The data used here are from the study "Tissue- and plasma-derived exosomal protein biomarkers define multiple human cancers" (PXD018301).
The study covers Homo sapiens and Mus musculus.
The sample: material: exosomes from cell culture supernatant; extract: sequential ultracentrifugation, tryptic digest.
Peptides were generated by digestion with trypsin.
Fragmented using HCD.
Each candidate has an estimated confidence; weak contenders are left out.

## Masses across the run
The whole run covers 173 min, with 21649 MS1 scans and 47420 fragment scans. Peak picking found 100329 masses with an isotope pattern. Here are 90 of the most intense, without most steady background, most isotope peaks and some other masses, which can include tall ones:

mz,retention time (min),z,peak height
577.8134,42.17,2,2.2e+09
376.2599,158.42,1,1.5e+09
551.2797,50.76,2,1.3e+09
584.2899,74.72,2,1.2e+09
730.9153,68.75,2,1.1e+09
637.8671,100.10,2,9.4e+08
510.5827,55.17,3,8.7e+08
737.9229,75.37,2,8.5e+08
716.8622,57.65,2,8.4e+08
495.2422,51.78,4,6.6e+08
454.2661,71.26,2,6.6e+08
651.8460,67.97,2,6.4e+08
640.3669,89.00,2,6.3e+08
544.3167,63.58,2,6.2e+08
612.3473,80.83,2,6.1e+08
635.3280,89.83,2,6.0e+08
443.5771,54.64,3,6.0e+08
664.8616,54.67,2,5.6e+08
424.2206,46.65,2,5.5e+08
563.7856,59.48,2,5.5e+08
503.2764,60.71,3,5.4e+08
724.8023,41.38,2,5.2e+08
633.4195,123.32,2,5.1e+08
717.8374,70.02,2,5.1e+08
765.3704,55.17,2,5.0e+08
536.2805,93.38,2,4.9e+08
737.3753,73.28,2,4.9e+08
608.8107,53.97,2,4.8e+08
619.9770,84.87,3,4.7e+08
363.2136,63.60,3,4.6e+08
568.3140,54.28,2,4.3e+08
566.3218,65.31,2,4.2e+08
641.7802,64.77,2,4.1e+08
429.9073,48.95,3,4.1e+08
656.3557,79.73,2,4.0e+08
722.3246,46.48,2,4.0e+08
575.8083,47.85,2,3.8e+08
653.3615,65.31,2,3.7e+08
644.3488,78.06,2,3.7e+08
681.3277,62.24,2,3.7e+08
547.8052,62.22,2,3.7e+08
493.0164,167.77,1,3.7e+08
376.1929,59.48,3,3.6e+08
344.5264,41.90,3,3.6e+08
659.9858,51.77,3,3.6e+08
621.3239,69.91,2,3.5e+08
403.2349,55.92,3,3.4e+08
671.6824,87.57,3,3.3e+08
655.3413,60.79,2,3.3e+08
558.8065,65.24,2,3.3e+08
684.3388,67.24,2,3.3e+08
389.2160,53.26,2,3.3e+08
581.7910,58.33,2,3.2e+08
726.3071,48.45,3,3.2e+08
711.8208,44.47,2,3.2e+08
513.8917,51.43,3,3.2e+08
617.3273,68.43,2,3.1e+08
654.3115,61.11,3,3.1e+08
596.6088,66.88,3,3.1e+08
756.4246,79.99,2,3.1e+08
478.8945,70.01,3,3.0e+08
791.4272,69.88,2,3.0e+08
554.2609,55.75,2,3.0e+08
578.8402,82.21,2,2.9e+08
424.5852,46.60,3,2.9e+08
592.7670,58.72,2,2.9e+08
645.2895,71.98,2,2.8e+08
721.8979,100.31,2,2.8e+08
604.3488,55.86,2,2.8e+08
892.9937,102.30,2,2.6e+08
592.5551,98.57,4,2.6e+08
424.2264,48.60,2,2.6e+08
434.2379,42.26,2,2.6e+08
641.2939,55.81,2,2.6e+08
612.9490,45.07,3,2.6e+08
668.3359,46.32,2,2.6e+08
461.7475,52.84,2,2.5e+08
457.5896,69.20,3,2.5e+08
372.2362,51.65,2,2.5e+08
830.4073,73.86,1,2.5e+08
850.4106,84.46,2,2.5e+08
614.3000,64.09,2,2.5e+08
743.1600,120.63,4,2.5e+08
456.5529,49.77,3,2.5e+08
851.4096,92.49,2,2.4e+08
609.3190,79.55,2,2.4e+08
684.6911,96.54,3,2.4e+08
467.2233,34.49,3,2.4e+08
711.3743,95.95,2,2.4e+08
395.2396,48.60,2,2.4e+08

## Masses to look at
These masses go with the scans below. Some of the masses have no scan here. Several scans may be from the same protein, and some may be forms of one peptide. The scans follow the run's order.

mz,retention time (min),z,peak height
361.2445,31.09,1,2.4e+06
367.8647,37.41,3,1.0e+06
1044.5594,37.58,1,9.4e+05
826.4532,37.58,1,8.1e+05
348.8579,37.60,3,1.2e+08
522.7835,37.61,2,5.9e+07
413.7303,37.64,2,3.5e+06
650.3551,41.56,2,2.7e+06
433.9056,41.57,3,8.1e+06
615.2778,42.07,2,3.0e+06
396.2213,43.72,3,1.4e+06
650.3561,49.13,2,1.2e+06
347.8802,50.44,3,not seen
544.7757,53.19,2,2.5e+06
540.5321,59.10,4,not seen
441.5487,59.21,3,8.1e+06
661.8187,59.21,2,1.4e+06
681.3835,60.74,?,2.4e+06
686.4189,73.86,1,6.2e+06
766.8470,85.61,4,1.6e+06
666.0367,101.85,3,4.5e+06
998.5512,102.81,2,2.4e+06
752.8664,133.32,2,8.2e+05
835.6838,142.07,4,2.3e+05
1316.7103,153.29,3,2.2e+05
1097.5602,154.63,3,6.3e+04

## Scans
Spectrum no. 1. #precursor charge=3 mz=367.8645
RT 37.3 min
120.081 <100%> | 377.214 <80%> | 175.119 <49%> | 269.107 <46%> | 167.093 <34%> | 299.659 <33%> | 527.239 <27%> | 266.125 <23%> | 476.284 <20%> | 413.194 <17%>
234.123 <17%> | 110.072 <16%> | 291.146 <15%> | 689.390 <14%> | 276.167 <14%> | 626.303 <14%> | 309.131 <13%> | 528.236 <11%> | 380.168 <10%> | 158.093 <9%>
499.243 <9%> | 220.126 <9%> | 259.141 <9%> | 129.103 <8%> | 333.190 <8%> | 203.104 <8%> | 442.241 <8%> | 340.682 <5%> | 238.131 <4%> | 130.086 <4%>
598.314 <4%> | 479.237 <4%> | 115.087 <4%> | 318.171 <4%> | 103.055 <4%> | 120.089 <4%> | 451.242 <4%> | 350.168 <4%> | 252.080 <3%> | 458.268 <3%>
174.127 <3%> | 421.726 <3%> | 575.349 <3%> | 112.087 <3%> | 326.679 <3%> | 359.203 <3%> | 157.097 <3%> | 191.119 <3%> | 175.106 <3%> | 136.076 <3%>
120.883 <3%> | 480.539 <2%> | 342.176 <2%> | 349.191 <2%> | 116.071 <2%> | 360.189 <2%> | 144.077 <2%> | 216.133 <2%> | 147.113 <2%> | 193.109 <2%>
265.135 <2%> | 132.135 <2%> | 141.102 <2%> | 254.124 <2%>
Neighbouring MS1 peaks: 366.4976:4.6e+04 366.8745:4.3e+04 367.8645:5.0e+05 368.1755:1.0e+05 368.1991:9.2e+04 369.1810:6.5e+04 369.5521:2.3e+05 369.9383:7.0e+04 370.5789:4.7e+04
Putative peptide: FAH[Carbamidomethyl]NVVTTR (confidence 75%); [Carbamidomethyl]-FAHNVVTTR (confidence 10%)
Ions assigned, assuming the first: 175.12: y1 | 276.17: y2 | 377.21: y3 | 476.28: y4 | 575.35: y5 | 689.39: y6 | 442.24: y7++ | 413.19: b3 | 527.24: b4 | 626.30: b5 | 158.09: y1-NH3 | 259.14: y2-NH3 | 359.20: y3-H2O | 360.19: y3-NH3 | 458.27: y4-H2O | 191.12: a2 | 499.24: a4 | 598.31: a5 | 175.11: TT-CO internal | 203.10: TT internal | 238.13: AH[Carbamidomethyl]-CO internal | 266.13: AH[Carbamidomethyl] internal | 309.13: H[Carbamidomethyl]N internal | 380.17: AH[Carbamidomethyl]N internal | 479.24: AH[Carbamidomethyl]NV internal | 110.07: imm. H | 112.09: imm. R-NH3 | 120.08: imm. F

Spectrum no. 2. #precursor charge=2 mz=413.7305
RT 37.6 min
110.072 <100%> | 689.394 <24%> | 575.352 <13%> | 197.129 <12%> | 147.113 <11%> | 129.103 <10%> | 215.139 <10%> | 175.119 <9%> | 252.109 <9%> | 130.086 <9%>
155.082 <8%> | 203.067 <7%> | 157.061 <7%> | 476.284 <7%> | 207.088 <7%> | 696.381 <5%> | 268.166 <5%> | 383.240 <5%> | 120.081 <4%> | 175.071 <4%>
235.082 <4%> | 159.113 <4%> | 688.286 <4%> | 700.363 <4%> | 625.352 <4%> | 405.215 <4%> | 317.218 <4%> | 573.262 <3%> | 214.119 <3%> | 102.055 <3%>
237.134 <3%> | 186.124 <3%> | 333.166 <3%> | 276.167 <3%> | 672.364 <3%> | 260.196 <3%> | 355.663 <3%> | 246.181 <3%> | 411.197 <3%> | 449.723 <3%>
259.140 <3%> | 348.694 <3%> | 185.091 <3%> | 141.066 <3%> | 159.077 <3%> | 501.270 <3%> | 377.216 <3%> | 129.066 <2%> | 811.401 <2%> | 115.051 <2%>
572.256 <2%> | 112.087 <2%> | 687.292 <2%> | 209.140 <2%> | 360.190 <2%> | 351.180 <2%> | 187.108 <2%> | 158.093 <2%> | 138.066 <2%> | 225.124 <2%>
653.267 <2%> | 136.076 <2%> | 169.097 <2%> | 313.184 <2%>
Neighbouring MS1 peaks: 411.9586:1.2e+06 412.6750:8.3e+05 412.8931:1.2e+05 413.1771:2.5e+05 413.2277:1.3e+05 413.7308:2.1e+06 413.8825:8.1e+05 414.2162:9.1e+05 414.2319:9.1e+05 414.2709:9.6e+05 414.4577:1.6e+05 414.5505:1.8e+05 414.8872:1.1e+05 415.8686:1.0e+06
Putative peptide: HNVVTTR (confidence 99%)
Ions assigned: 175.12: y1 | 276.17: y2 | 377.22: y3 | 476.28: y4 | 575.35: y5 | 689.39: y6 | 252.11: b2 | 351.18: b3 | 158.09: y1-NH3 | 259.14: y2-NH3 | 360.19: y3-NH3 | 672.36: y6-NH3 | 235.08: b2-NH3 | 333.17: b3-H2O | 405.22: p-NH3++ | 186.12: NV-CO internal | 214.12: NV internal | 110.07: imm. H | 112.09: imm. R-NH3

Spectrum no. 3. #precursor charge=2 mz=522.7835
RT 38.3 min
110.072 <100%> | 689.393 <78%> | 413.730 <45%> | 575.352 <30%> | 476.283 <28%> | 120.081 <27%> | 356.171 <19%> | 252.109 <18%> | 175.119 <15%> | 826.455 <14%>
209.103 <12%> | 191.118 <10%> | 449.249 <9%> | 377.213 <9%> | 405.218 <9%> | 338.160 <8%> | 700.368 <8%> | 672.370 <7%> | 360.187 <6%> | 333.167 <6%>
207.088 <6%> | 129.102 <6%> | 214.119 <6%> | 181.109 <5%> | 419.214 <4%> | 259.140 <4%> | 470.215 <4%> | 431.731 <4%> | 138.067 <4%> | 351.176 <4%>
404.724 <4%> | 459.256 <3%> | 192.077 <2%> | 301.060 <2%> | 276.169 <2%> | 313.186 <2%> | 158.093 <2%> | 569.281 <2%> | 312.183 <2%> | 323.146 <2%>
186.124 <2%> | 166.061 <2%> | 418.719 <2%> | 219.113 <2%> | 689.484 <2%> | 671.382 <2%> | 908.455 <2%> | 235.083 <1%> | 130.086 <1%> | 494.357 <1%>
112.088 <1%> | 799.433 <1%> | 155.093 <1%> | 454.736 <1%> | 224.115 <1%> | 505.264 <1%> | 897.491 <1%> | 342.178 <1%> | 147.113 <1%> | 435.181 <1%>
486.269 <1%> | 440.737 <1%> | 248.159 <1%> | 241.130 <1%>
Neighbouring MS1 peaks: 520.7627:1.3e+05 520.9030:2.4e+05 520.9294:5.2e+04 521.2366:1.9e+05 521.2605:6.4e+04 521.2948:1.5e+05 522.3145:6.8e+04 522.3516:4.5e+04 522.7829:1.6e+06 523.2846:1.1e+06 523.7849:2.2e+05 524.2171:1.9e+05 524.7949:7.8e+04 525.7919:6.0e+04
Against scan 2, this peptide measures about 218.11 Da heavier. The two peak together, so the shorter may have broken off the longer in the ion source. Recurring here: scan 2's y1, y2, y3, y4, y5 and y6. Moved by the same mass: scan 2's b2 to 470.22 (b4 here), b3 to 569.28 (b5 here).
Putative peptide: FAHNVVTTR (confidence 99%)
Ions assigned: 175.12: y1 | 276.17: y2 | 377.21: y3 | 476.28: y4 | 575.35: y5 | 689.39: y6 | 826.46: y7 | 413.73: y7++ | 897.49: y8 | 449.25: y8++ | 219.11: b2 | 356.17: b3 | 470.22: b4 | 569.28: b5 | 158.09: y1-NH3 | 259.14: y2-NH3 | 360.19: y3-NH3 | 459.26: y4-NH3 | 671.38: y6-H2O | 672.37: y6-NH3 | 404.72: y7-H2O++ | 405.22: y7-NH3++ | 440.74: y8-NH3++ | 338.16: b3-H2O | 191.12: a2 | 181.11: AH-CO internal | 186.12: NV-CO internal | 209.10: AH internal | 214.12: NV internal | 224.12: HN-CO internal | 252.11: HN internal | 313.19: NVV internal | 323.15: AHN internal | 351.18: HNV internal | 110.07: imm. H | 112.09: imm. R-NH3 | 120.08: imm. F

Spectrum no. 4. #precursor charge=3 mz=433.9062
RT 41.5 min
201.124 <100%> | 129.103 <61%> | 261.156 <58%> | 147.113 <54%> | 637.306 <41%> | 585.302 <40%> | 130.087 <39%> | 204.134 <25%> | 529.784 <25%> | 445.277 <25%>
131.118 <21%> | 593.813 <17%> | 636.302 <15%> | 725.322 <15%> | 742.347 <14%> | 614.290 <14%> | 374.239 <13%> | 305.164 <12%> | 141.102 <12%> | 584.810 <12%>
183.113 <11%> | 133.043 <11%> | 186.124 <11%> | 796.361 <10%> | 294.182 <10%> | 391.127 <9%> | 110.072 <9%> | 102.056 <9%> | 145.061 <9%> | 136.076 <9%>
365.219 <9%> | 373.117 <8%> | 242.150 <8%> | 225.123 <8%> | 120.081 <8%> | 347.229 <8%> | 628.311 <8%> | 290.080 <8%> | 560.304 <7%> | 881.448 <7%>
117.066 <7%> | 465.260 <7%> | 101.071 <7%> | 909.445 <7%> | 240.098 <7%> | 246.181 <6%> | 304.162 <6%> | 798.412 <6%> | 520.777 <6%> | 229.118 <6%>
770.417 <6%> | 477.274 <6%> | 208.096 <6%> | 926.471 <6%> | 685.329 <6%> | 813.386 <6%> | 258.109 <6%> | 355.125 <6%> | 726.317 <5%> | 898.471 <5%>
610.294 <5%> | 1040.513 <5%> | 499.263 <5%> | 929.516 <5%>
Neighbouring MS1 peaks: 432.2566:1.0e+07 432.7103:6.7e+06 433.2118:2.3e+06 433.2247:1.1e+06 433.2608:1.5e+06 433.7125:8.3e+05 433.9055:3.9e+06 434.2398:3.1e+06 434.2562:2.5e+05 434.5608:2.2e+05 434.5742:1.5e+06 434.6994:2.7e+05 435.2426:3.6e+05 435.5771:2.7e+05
Putative peptide: IQENVRN[Deamidated]AIGGK (confidence 90%); IQEN[Deamidated]VRNAIGGK (confidence 5%)
Ions assigned, assuming the first: 147.11: y1 | 204.13: y2 | 261.16: y3 | 374.24: y4 | 445.28: y5 | 560.30: y6 | 929.52: y9 | 465.26: y9++ | 529.78: y10++ | 593.81: y11++ | 242.15: b2 | 926.47: b8 | 129.10: y1-H2O | 130.09: y1-NH3 | 186.12: y2-H2O | 520.78: y10-H2O++ | 584.81: y11-H2O++ | 585.30: y11-NH3++ | 225.12: b2-NH3 | 909.45: b8-NH3 | 898.47: a8 | 499.26: ENVR internal | 101.07: imm. Q | 102.06: imm. E

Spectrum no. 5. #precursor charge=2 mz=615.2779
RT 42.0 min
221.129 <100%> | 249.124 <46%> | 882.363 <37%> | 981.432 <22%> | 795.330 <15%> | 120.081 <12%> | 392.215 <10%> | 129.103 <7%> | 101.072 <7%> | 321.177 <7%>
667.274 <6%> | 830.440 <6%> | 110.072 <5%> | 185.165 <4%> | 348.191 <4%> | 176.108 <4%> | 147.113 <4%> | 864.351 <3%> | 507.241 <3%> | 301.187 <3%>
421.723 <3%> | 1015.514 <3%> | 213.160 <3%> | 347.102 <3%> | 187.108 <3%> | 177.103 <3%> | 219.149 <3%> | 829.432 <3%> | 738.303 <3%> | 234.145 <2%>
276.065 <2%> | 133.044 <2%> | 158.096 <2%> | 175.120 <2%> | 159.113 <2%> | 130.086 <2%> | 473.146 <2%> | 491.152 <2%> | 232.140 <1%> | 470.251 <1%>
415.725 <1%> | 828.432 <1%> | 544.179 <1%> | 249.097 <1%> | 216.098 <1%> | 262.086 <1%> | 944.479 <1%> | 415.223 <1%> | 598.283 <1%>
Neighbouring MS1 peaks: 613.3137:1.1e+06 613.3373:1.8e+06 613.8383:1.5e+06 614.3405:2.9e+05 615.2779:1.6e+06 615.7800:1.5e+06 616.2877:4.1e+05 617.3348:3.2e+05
Putative peptide: TFVSGAC[Carbamidomethyl]DASSK (confidence 99%)
Ions assigned: 147.11: y1 | 234.15: y2 | 321.18: y3 | 392.22: y4 | 507.24: y5 | 667.27: y6 | 738.30: y7 | 795.33: y8 | 882.36: y9 | 981.43: y10 | 249.12: b2 | 348.19: b3 | 129.10: y1-H2O | 130.09: y1-NH3 | 864.35: y9-H2O | 221.13: a2 | 159.11: VS-CO internal | 187.11: VS internal | 216.10: SGA internal | 276.07: C[Carbamidomethyl]D internal | 347.10: AC[Carbamidomethyl]D internal | 120.08: imm. F | 133.04: imm. C(cam)

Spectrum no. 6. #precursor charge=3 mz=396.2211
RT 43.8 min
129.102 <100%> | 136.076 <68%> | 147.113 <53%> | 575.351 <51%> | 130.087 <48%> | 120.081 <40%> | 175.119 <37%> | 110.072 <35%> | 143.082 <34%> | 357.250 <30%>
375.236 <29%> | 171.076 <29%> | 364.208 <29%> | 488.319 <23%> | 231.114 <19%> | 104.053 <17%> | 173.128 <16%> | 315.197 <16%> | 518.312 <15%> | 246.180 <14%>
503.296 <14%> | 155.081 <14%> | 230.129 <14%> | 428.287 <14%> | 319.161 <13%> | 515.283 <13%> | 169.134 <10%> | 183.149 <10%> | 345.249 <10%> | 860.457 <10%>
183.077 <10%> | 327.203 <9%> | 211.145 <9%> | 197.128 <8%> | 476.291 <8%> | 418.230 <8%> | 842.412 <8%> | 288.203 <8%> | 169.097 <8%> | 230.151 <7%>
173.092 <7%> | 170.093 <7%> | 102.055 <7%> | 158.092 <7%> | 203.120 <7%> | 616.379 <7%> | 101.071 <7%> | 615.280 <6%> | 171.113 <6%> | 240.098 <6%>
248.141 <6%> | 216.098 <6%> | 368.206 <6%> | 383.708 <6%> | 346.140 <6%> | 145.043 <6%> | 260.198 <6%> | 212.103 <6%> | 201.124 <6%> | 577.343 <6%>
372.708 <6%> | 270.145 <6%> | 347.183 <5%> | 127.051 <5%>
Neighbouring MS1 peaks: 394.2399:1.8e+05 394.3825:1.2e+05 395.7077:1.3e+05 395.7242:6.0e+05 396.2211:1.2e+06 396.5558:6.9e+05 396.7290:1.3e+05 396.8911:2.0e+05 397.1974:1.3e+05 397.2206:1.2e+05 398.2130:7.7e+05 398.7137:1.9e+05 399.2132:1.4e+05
Putative peptide: PTKPDATMVVK (confidence 99%)
Ions assigned: 147.11: y1 | 246.18: y2 | 345.25: y3 | 173.13: y3++ | 476.29: y4 | 577.34: y5 | 860.46: y8 | 327.20: b3 | 270.15: b5++ | 842.41: b8 | 129.10: y1-H2O | 130.09: y1-NH3 | 347.18: b7-H2O++ | 171.11: a2 | 615.28: PDATMV internal | 104.05: imm. M

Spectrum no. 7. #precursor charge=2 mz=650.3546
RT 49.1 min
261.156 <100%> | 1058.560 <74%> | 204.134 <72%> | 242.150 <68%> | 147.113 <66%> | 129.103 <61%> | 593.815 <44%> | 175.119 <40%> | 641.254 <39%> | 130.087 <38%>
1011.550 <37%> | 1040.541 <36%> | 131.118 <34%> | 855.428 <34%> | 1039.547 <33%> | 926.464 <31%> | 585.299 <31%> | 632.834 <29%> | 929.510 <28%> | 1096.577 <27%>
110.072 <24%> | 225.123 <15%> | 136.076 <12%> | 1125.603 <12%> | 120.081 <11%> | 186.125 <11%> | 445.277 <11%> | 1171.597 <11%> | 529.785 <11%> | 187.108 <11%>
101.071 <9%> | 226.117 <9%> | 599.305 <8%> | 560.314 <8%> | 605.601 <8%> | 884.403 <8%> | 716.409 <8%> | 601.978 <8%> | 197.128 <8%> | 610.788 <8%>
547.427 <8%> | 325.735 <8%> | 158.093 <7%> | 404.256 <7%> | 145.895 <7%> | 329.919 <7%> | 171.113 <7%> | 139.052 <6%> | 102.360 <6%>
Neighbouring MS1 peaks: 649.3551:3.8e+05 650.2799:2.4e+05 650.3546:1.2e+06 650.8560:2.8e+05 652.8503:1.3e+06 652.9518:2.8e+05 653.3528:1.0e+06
Same neutral mass as scan 4, at another charge, but 8 min later. Recurring here: scan 4's y1, y2, y3, y5, y6, y9, y10++ and y11++.
Putative peptide: IQENVRN[Deamidated]AIGGK (confidence 98%)
Ions assigned: 147.11: y1 | 204.13: y2 | 261.16: y3 | 445.28: y5 | 560.31: y6 | 716.41: y7 | 929.51: y9 | 1058.56: y10 | 529.79: y10++ | 593.82: y11++ | 242.15: b2 | 855.43: b7 | 926.46: b8 | 1039.55: b9 | 1096.58: b10 | 129.10: y1-H2O | 130.09: y1-NH3 | 186.13: y2-H2O | 187.11: y2-NH3 | 1040.54: y10-H2O | 585.30: y11-NH3++ | 225.12: b2-NH3 | 171.11: IG internal | 101.07: imm. Q

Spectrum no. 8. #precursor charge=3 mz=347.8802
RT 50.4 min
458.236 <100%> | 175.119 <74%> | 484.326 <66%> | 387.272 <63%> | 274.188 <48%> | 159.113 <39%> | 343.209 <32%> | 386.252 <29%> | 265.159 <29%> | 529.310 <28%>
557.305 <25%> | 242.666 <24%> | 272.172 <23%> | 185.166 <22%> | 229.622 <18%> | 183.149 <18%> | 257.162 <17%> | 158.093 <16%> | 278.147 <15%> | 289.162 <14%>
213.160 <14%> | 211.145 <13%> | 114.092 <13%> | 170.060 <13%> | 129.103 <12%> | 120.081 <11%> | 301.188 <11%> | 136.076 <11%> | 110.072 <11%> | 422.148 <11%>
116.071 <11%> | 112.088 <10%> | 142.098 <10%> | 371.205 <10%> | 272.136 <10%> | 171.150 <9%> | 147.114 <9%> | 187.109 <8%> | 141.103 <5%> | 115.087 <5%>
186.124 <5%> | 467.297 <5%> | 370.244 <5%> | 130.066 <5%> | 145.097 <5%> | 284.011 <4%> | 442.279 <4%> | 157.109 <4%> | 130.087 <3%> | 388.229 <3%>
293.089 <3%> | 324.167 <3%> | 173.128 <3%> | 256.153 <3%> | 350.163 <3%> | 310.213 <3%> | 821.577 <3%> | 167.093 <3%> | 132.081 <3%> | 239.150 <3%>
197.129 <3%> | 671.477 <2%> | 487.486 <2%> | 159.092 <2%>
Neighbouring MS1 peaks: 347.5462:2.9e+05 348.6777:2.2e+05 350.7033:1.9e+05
Putative peptide: LRITDLGPR picked at isotope +1 (confidence 55%); PVSRDVIVR picked at isotope +1 (confidence 10%)
Ions assigned, assuming the first: 175.12: y1 | 272.17: y2 | 442.28: y4 | 557.31: y5 | 484.33: b4 | 242.67: b4++ | 157.11: y1-H2O | 158.09: y1-NH3 | 467.30: b4-NH3 | 112.09: imm. R-NH3

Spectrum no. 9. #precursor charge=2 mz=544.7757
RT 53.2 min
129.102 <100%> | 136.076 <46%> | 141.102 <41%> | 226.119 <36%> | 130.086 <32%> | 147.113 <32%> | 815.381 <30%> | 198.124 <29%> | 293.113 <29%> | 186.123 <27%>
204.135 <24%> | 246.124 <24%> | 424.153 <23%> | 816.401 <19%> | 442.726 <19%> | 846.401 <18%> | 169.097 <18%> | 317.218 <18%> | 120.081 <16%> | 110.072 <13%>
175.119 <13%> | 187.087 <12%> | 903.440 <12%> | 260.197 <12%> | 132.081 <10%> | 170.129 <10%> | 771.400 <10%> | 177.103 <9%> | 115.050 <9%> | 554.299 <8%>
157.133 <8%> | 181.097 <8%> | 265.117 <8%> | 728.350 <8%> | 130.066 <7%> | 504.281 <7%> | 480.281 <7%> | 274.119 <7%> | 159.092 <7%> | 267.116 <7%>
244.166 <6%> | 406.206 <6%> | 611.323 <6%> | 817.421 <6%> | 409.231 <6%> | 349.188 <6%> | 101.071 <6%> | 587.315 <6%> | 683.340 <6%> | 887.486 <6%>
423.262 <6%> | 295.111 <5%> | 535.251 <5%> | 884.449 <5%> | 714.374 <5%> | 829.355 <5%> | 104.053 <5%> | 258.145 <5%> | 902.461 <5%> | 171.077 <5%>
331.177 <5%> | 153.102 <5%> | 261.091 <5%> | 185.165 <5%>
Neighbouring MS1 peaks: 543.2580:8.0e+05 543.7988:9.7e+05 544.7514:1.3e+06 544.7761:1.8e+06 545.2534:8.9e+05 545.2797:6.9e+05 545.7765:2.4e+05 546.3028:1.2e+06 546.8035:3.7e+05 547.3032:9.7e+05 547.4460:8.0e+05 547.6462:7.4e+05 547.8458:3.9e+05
Putative peptide: [Carbamidomethyl]-GKYEMYLK (confidence 40%); GKYE[Carbamidomethyl]MYLK (confidence 15%); GK[Carbamidomethyl]YEMYLK (confidence 10%)
Ions assigned, assuming the first: 147.11: y1 | 260.20: y2 | 423.26: y3 | 554.30: y4 | 683.34: y5 | 846.40: y6 | 115.05: b1 | 406.21: b3 | 535.25: b4 | 829.36: b6 | 129.10: y1-H2O | 130.09: y1-NH3 | 226.12: b2-NH3 | 424.15: YEM internal | 104.05: imm. M | 136.08: imm. Y

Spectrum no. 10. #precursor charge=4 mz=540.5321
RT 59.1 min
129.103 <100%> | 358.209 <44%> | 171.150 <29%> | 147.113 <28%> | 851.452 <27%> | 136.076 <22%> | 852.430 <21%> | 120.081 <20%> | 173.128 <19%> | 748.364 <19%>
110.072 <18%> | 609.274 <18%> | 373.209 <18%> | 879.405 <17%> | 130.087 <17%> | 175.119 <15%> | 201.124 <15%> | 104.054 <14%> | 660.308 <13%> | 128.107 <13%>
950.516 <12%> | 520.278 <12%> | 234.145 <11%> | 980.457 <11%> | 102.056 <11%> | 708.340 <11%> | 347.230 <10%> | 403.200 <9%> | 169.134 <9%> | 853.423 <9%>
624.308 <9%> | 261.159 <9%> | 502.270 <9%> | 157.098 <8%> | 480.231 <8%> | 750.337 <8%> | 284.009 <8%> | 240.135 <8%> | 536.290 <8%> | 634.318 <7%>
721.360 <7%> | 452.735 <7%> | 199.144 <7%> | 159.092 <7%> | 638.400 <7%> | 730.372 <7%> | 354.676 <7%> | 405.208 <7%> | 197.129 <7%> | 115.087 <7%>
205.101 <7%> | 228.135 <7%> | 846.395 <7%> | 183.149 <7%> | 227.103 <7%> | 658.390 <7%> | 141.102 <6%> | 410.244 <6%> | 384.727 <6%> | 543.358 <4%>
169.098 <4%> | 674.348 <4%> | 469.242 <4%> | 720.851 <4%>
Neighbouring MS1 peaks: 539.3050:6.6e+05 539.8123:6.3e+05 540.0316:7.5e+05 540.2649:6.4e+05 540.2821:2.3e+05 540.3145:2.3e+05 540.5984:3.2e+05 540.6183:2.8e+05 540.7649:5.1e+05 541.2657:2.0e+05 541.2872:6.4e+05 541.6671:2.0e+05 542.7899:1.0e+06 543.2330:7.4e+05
Putative peptide: VVEHRADPVLYKDDFPEK picked at isotope +2 (confidence 90%)
Ions assigned: 147.11: y1 | 373.21: y3 | 520.28: y4 | 750.34: y6 | 199.14: b2 | 452.74: b8++ | 502.27: b9++ | 129.10: y1-H2O | 130.09: y1-NH3 | 171.15: a2 | 480.23: HRAD internal | 102.06: imm. E | 110.07: imm. H | 120.08: imm. F | 136.08: imm. Y

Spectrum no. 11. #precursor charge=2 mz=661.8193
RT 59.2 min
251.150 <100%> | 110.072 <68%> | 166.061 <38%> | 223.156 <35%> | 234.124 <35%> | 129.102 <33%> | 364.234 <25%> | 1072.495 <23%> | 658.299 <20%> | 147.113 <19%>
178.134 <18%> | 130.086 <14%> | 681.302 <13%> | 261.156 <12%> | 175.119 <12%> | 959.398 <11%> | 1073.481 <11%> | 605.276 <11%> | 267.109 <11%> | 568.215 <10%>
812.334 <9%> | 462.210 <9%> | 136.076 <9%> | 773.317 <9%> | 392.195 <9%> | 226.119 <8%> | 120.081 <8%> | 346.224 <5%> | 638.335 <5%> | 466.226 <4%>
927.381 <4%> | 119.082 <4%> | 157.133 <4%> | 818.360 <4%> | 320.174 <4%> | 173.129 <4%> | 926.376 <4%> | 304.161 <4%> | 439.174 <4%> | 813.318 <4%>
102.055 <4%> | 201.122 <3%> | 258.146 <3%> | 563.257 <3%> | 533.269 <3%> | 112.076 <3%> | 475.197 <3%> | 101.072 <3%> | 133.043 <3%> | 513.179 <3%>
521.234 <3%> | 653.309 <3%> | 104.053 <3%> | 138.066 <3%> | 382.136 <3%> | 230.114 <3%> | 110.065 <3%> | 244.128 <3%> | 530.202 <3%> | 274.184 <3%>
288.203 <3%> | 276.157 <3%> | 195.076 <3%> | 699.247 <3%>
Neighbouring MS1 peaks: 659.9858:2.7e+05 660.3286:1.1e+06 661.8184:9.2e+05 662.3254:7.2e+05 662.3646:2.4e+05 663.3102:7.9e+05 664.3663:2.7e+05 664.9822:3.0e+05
Putative peptide: LHLWDHEMNK (confidence 99%)
Ions assigned: 147.11: y1 | 261.16: y2 | 392.20: y3 | 521.23: y4 | 658.30: y5 | 773.32: y6 | 959.40: y7 | 1072.50: y8 | 605.28: y9++ | 251.15: b2 | 364.23: b3 | 466.23: b7++ | 129.10: y1-H2O | 130.09: y1-NH3 | 244.13: y2-NH3 | 346.22: b3-H2O | 223.16: a2 | 653.31: p-NH3++ | 267.11: HE internal | 382.14: DHE internal | 439.17: WDH internal | 513.18: DHEM internal | 568.22: WDHE internal | 102.06: imm. E | 104.05: imm. M | 110.07: imm. H

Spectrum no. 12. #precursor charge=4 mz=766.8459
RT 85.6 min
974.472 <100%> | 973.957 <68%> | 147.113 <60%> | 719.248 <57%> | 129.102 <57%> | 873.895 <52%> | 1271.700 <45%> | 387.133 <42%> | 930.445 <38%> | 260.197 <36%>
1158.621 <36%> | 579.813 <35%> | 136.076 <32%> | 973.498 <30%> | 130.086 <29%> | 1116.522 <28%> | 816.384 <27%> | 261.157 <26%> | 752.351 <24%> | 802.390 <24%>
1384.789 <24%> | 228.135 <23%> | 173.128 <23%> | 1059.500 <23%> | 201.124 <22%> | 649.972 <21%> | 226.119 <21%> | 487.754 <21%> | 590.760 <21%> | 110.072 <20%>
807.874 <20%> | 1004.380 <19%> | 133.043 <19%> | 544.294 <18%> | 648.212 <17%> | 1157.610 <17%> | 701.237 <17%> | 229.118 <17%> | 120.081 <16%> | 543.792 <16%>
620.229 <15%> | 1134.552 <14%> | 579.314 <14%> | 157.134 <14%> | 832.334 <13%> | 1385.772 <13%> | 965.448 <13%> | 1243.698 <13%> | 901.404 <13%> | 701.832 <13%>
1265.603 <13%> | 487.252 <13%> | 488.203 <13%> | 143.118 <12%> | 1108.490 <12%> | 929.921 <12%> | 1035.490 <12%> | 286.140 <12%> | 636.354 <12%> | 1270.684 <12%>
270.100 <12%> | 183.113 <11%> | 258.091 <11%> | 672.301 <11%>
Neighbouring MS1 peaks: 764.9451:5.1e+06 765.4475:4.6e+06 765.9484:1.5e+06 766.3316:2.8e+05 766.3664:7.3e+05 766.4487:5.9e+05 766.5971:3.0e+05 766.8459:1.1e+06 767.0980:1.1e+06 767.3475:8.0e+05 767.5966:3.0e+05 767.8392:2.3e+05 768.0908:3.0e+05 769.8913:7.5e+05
Putative peptide: C[Carbamidomethyl]PEC[Carbamidomethyl]TAIDGLSLDQTHMVERSEC[Carbamidomethyl]INK picked at isotope +1 (confidence 98%)
Ions assigned: 147.11: y1 | 261.16: y2 | 1035.49: y8 | 1134.55: y9 | 1265.60: y10 | 701.83: y11++ | 752.35: y12++ | 816.38: y13++ | 873.90: y14++ | 930.45: y15++ | 973.96: y16++ | 1116.52: y19++ | 258.09: b2 | 387.13: b3 | 648.21: b5 | 719.25: b6 | 832.33: b7 | 1004.38: b9 | 129.10: y1-H2O | 130.09: y1-NH3 | 807.87: y13-NH3++ | 965.45: y16-NH3++ | 701.24: b6-H2O | 133.04: a1 | 173.13: LS-CO internal | 183.11: LS-H2O internal | 201.12: LS internal | 228.14: IN internal | 229.12: ID internal | 286.14: IDG internal | 672.30: PEC[Carbamidomethyl]TAI internal | 110.07: imm. H

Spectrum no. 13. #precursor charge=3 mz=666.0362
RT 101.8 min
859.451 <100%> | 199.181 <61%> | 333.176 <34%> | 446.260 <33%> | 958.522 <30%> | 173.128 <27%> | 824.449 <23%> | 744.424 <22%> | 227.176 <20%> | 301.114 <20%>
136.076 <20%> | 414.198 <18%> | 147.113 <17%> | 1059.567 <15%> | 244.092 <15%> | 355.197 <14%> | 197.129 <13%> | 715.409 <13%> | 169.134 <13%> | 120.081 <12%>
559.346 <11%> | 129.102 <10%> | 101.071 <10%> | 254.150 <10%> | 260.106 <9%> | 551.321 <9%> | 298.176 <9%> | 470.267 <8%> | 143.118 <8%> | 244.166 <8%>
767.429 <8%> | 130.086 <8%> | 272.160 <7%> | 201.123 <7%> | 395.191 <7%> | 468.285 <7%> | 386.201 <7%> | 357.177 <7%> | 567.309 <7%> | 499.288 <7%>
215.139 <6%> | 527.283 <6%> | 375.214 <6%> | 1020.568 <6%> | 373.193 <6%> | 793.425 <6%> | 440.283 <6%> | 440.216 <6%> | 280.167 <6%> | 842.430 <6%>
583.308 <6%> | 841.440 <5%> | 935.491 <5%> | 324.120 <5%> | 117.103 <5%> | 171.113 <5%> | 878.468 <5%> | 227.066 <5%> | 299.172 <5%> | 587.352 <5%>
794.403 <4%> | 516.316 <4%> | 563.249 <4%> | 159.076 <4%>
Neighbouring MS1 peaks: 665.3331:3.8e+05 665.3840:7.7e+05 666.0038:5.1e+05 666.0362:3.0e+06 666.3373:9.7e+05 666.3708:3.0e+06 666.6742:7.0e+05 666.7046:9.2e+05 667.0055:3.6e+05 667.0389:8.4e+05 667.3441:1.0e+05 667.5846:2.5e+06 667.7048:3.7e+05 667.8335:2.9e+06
Putative peptide: LIQDPVTGITVT[Formyl]GQIIGDK (confidence 80%)
Ions assigned: 147.11: y1 | 859.45: y8 | 958.52: y9 | 1059.57: y10 | 227.18: b2 | 470.27: b4 | 567.31: b5 | 767.43: b7 | 824.45: b8 | 129.10: y1-H2O | 130.09: y1-NH3 | 841.44: y8-H2O | 842.43: y8-NH3 | 1020.57: b10-H2O | 199.18: a2 | 143.12: GI-CO internal | 159.08: TG internal | 169.13: PV-CO internal | 171.11: GI internal | 173.13: VT-CO internal | 197.13: PV internal | 201.12: VT internal | 215.14: IT internal | 244.09: QD internal | 254.15: TGI-H2O internal | 272.16: TGI internal | 280.17: PVT-H2O internal | 298.18: PVT internal | 299.17: GQI internal | 355.20: PVTG internal | 357.18: IQD internal | 414.20: VT[Formyl]GQ internal | 440.22: QDPV internal | 101.07: imm. Q

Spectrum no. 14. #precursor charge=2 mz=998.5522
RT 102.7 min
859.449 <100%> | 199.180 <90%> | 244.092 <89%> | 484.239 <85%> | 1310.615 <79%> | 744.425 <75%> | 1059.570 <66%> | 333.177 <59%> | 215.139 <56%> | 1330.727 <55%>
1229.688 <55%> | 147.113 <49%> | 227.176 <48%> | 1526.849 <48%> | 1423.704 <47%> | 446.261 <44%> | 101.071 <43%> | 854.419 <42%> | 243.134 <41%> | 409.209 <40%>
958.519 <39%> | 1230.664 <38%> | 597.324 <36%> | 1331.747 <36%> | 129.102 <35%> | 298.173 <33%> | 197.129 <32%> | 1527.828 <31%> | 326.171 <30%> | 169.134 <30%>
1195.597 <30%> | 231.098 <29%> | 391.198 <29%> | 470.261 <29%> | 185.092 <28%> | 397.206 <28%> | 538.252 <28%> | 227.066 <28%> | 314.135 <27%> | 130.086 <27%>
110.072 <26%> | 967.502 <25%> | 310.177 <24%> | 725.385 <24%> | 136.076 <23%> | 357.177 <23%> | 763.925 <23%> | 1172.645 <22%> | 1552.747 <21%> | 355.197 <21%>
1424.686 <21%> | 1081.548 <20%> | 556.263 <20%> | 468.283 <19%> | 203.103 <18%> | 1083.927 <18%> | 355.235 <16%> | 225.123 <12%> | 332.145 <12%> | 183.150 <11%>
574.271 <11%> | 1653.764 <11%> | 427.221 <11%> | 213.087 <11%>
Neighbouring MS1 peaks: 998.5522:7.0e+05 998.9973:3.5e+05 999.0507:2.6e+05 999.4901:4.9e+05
Putative peptide: LIQDPVTGITVT[Formyl]GQIIGDK (confidence 80%)
Ions assigned: 147.11: y1 | 859.45: y8 | 958.52: y9 | 1059.57: y10 | 1172.65: y11 | 1229.69: y12 | 1330.73: y13 | 1526.85: y15 | 763.93: y15++ | 227.18: b2 | 355.24: b3 | 470.26: b4 | 129.10: y1-H2O | 130.09: y1-NH3 | 199.18: a2 | 355.20: PVTG internal | 357.18: IQD internal | 468.28: PVTGI internal | 101.07: imm. Q

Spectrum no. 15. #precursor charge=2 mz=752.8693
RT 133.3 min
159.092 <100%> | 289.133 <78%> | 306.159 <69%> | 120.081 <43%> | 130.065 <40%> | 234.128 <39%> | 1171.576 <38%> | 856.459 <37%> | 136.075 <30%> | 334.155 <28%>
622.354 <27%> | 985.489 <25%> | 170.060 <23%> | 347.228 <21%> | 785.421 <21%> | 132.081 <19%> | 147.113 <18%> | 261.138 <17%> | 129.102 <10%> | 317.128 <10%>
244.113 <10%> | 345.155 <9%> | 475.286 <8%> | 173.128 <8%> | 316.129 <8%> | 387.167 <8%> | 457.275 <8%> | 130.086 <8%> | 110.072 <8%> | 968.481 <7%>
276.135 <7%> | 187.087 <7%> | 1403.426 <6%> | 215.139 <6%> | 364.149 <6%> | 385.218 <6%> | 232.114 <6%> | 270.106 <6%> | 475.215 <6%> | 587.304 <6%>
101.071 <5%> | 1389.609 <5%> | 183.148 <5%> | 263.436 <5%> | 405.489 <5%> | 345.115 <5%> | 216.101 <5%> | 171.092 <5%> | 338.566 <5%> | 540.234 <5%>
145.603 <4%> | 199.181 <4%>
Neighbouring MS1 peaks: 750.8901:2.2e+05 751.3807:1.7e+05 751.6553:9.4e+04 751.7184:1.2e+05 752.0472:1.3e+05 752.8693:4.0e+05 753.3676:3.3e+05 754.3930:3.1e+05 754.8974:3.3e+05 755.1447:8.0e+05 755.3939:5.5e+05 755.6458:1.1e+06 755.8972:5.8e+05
Putative peptide: WFWEAYFQSIK (confidence 99%)
Ions assigned: 147.11: y1 | 347.23: y3 | 475.29: y4 | 622.35: y5 | 785.42: y6 | 856.46: y7 | 985.49: y8 | 1171.58: y9 | 334.16: b2 | 129.10: y1-H2O | 130.09: y1-NH3 | 457.28: y4-H2O | 306.16: a2 | 276.14: FQ internal | 316.13: WE internal | 364.15: EAY internal | 387.17: WEA internal | 101.07: imm. Q | 120.08: imm. F | 136.08: imm. Y | 159.09: imm. W

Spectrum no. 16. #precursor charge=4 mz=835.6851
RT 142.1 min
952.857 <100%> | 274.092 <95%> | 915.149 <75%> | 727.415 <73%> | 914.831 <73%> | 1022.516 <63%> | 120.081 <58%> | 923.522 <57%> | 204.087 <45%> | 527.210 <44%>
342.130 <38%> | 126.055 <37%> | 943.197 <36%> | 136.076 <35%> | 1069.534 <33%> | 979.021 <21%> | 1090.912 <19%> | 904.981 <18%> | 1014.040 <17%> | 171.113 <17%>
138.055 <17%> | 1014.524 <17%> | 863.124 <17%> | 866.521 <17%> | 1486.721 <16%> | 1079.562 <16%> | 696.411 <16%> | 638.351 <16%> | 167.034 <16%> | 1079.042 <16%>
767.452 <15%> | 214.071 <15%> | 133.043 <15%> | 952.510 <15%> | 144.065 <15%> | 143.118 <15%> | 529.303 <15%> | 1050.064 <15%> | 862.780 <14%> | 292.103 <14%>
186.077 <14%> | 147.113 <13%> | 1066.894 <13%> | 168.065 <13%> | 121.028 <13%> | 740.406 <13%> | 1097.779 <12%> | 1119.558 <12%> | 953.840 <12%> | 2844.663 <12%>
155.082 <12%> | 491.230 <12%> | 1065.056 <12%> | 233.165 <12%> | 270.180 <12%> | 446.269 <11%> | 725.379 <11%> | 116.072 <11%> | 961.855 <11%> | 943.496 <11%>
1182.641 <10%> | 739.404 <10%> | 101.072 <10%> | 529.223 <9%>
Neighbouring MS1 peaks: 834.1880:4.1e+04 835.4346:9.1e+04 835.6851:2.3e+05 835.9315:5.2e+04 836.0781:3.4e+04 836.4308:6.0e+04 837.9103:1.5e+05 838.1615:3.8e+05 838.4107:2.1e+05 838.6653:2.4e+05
Putative peptide: LFDLRADQELLLYSHDNIIC[Carbamidomethyl]GITSVAFSK picked at isotope +1 (confidence 45%)
Ions assigned: 147.11: y1 | 638.35: y6 | 739.40: y7 | 1069.53: y10 | 1182.64: y11 | 1022.52: b17++ | 1079.04: b18++ | 233.17: a2 | 101.07: imm. Q | 120.08: imm. F | 133.04: imm. C(cam) | 136.08: imm. Y | 740.41: y7 isotope

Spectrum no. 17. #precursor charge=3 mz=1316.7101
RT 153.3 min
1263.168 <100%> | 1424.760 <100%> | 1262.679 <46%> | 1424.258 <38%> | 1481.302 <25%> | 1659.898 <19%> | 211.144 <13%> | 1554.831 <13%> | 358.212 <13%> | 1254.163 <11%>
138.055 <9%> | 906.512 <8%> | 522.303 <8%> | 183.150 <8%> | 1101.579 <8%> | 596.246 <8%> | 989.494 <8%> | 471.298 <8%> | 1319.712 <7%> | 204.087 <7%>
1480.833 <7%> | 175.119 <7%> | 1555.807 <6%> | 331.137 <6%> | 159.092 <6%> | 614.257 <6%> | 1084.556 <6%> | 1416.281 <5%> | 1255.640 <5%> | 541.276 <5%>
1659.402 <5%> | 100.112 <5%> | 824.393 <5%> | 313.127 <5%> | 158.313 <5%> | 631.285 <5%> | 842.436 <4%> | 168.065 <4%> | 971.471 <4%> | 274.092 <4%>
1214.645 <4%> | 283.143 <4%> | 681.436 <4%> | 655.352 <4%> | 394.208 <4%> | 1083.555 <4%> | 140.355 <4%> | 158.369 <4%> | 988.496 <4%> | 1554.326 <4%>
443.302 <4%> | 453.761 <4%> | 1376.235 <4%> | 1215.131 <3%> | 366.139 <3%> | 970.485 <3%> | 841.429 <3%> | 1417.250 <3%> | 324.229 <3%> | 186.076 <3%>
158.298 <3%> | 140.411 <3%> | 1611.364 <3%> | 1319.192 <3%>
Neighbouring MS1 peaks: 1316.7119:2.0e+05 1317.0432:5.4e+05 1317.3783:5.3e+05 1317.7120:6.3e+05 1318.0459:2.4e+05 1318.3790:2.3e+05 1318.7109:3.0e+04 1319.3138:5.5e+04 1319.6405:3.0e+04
Putative peptide: WGSVSNPLFLPLIPPQSQGFTAIVLTYDRVESLFR (confidence 90%)
Ions assigned: 175.12: y1 | 522.30: y4 | 906.51: y7 | 453.76: y7++ | 1262.68: y22++ | 1319.19: y23++ | 1424.26: y25++ | 1480.83: y26++ | 1554.33: y27++ | 1659.40: y29++ | 331.14: b3 | 631.29: b6 | 841.43: b8 | 988.50: b9 | 1101.58: b10 | 1254.16: y22-NH3++ | 313.13: b3-H2O | 614.26: b6-NH3 | 824.39: b8-NH3 | 970.49: b9-H2O | 971.47: b9-NH3 | 1083.56: b10-H2O | 1084.56: b10-NH3 | 324.23: LPL internal | 358.21: PLF internal | 471.30: PLFL internal | 681.44: PLFLPL internal | 159.09: imm. W | 1424.76: y25++ isotope | 1554.83: y27++ isotope | 1659.90: y29++ isotope

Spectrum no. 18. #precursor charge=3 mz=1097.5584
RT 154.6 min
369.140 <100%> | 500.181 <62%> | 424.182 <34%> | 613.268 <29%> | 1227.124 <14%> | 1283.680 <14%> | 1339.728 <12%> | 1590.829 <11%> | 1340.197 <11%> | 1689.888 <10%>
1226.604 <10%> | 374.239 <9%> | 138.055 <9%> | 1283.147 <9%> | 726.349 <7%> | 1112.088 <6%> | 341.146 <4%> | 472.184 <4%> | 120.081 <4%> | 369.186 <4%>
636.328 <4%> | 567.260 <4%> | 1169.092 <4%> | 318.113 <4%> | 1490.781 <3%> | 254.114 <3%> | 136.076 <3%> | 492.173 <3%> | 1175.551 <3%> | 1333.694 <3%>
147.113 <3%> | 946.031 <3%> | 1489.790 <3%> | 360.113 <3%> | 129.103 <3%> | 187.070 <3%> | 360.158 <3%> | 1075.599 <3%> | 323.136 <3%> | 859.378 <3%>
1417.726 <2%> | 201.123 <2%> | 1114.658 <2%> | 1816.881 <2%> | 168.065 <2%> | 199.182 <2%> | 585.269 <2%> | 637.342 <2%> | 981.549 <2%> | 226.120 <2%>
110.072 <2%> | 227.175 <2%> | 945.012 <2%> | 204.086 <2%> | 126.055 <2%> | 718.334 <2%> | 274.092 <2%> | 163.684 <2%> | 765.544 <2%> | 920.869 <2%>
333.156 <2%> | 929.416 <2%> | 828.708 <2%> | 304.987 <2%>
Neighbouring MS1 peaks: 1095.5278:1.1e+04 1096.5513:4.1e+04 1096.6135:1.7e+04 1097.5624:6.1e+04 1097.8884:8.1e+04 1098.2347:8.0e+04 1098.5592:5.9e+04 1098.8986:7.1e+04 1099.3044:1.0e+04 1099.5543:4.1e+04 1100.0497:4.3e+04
Putative peptide: [Gln->pyro-Glu]-QAADMILLDDNFASIVTGVEEGRLIFDNLK (confidence 90%)
Ions assigned: 147.11: y1 | 374.24: y3 | 636.33: y5 | 1333.69: y11 | 1489.79: y13 | 1590.83: y14 | 1689.89: y15 | 1169.09: y21++ | 1226.60: y22++ | 1283.15: y23++ | 1339.73: y24++ | 254.11: b3 | 369.14: b4 | 500.18: b5 | 613.27: b6 | 726.35: b7 | 129.10: y1-H2O | 226.12: a3 | 341.15: a4 | 472.18: a5 | 585.27: a6 | 187.07: AD internal | 201.12: SI internal | 227.18: IL internal | 318.11: ADM internal | 333.16: NFA internal | 360.16: DMI internal | 492.17: DDNF internal | 120.08: imm. F | 1490.78: y13 isotope

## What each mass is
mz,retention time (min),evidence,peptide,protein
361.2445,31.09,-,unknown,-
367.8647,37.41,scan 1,FAH[Carbamidomethyl]NVVTTR (site uncertain),Itih3
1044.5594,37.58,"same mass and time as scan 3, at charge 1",FAHNVVTTR,Itih3
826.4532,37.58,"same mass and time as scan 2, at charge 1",HNVVTTR,Itih3
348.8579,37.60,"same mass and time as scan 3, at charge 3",FAHNVVTTR,Itih3
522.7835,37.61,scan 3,FAHNVVTTR,Itih3
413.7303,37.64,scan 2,HNVVTTR,Itih3
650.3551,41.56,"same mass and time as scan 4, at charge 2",IQENVRN[Deamidated]AIGGK (site uncertain),Itih3
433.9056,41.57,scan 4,IQENVRN[Deamidated]AIGGK (site uncertain),Itih3
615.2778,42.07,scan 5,TFVSGAC[Carbamidomethyl]DASSK,GNB4
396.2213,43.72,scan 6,PTKPDATMVVK,Itih3
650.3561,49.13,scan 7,IQENVRN[Deamidated]AIGGK,Itih3
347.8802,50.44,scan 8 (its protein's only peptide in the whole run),LRITDLGPR picked at isotope +1 (uncertain),"Fv4, if the peptide is right (rests on one peptide)"
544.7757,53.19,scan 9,[Carbamidomethyl]-GKYEMYLK (only a guess),"Itih3, if the peptide is right"
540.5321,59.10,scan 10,VVEHRADPVLYKDDFPEK picked at isotope +2,EXT2
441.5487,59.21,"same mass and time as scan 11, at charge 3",LHLWDHEMNK,EXT2
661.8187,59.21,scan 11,LHLWDHEMNK,EXT2
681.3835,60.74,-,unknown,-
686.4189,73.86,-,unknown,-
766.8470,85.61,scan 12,C[Carbamidomethyl]PEC[Carbamidomethyl]TAIDGLSLDQTHMVERSEC[Carbamidomethyl]INK picked at isotope +1,EXT2
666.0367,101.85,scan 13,LIQDPVTGITVT[Formyl]GQIIGDK (uncertain),"Itih3, if the peptide is right"
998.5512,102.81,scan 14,LIQDPVTGITVT[Formyl]GQIIGDK (uncertain),"Itih3, if the peptide is right"
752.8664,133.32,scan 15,WFWEAYFQSIK,EXT2
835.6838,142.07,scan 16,LFDLRADQELLLYSHDNIIC[Carbamidomethyl]GITSVAFSK picked at isotope +1 (only a guess),"GNB4, if the peptide is right"
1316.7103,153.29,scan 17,WGSVSNPLFLPLIPPQSQGFTAIVLTYDRVESLFR,EXT2
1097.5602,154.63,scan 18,[Gln->pyro-Glu]-QAADMILLDDNFASIVTGVEEGRLIFDNLK,ATP1A1 (or a close relative)

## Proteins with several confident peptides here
- Scans 1, 2, 3, 4, 6 and 7: 4 peptides of Inter-alpha-trypsin inhibitor heavy chain H3 (Itih3, Q61704, Mus musculus). These scans cover residues 58-66, 408-419 and 829-839 of its 889 residues. Scans 9, 13 and 14 may belong here too.
- Scans 10, 11, 12, 15 and 17: 5 peptides of Exostosin-2 (EXT2, Q93063). These scans cover residues 394-404, 437-471, 570-579, 654-679 and 691-708 of its 718 residues.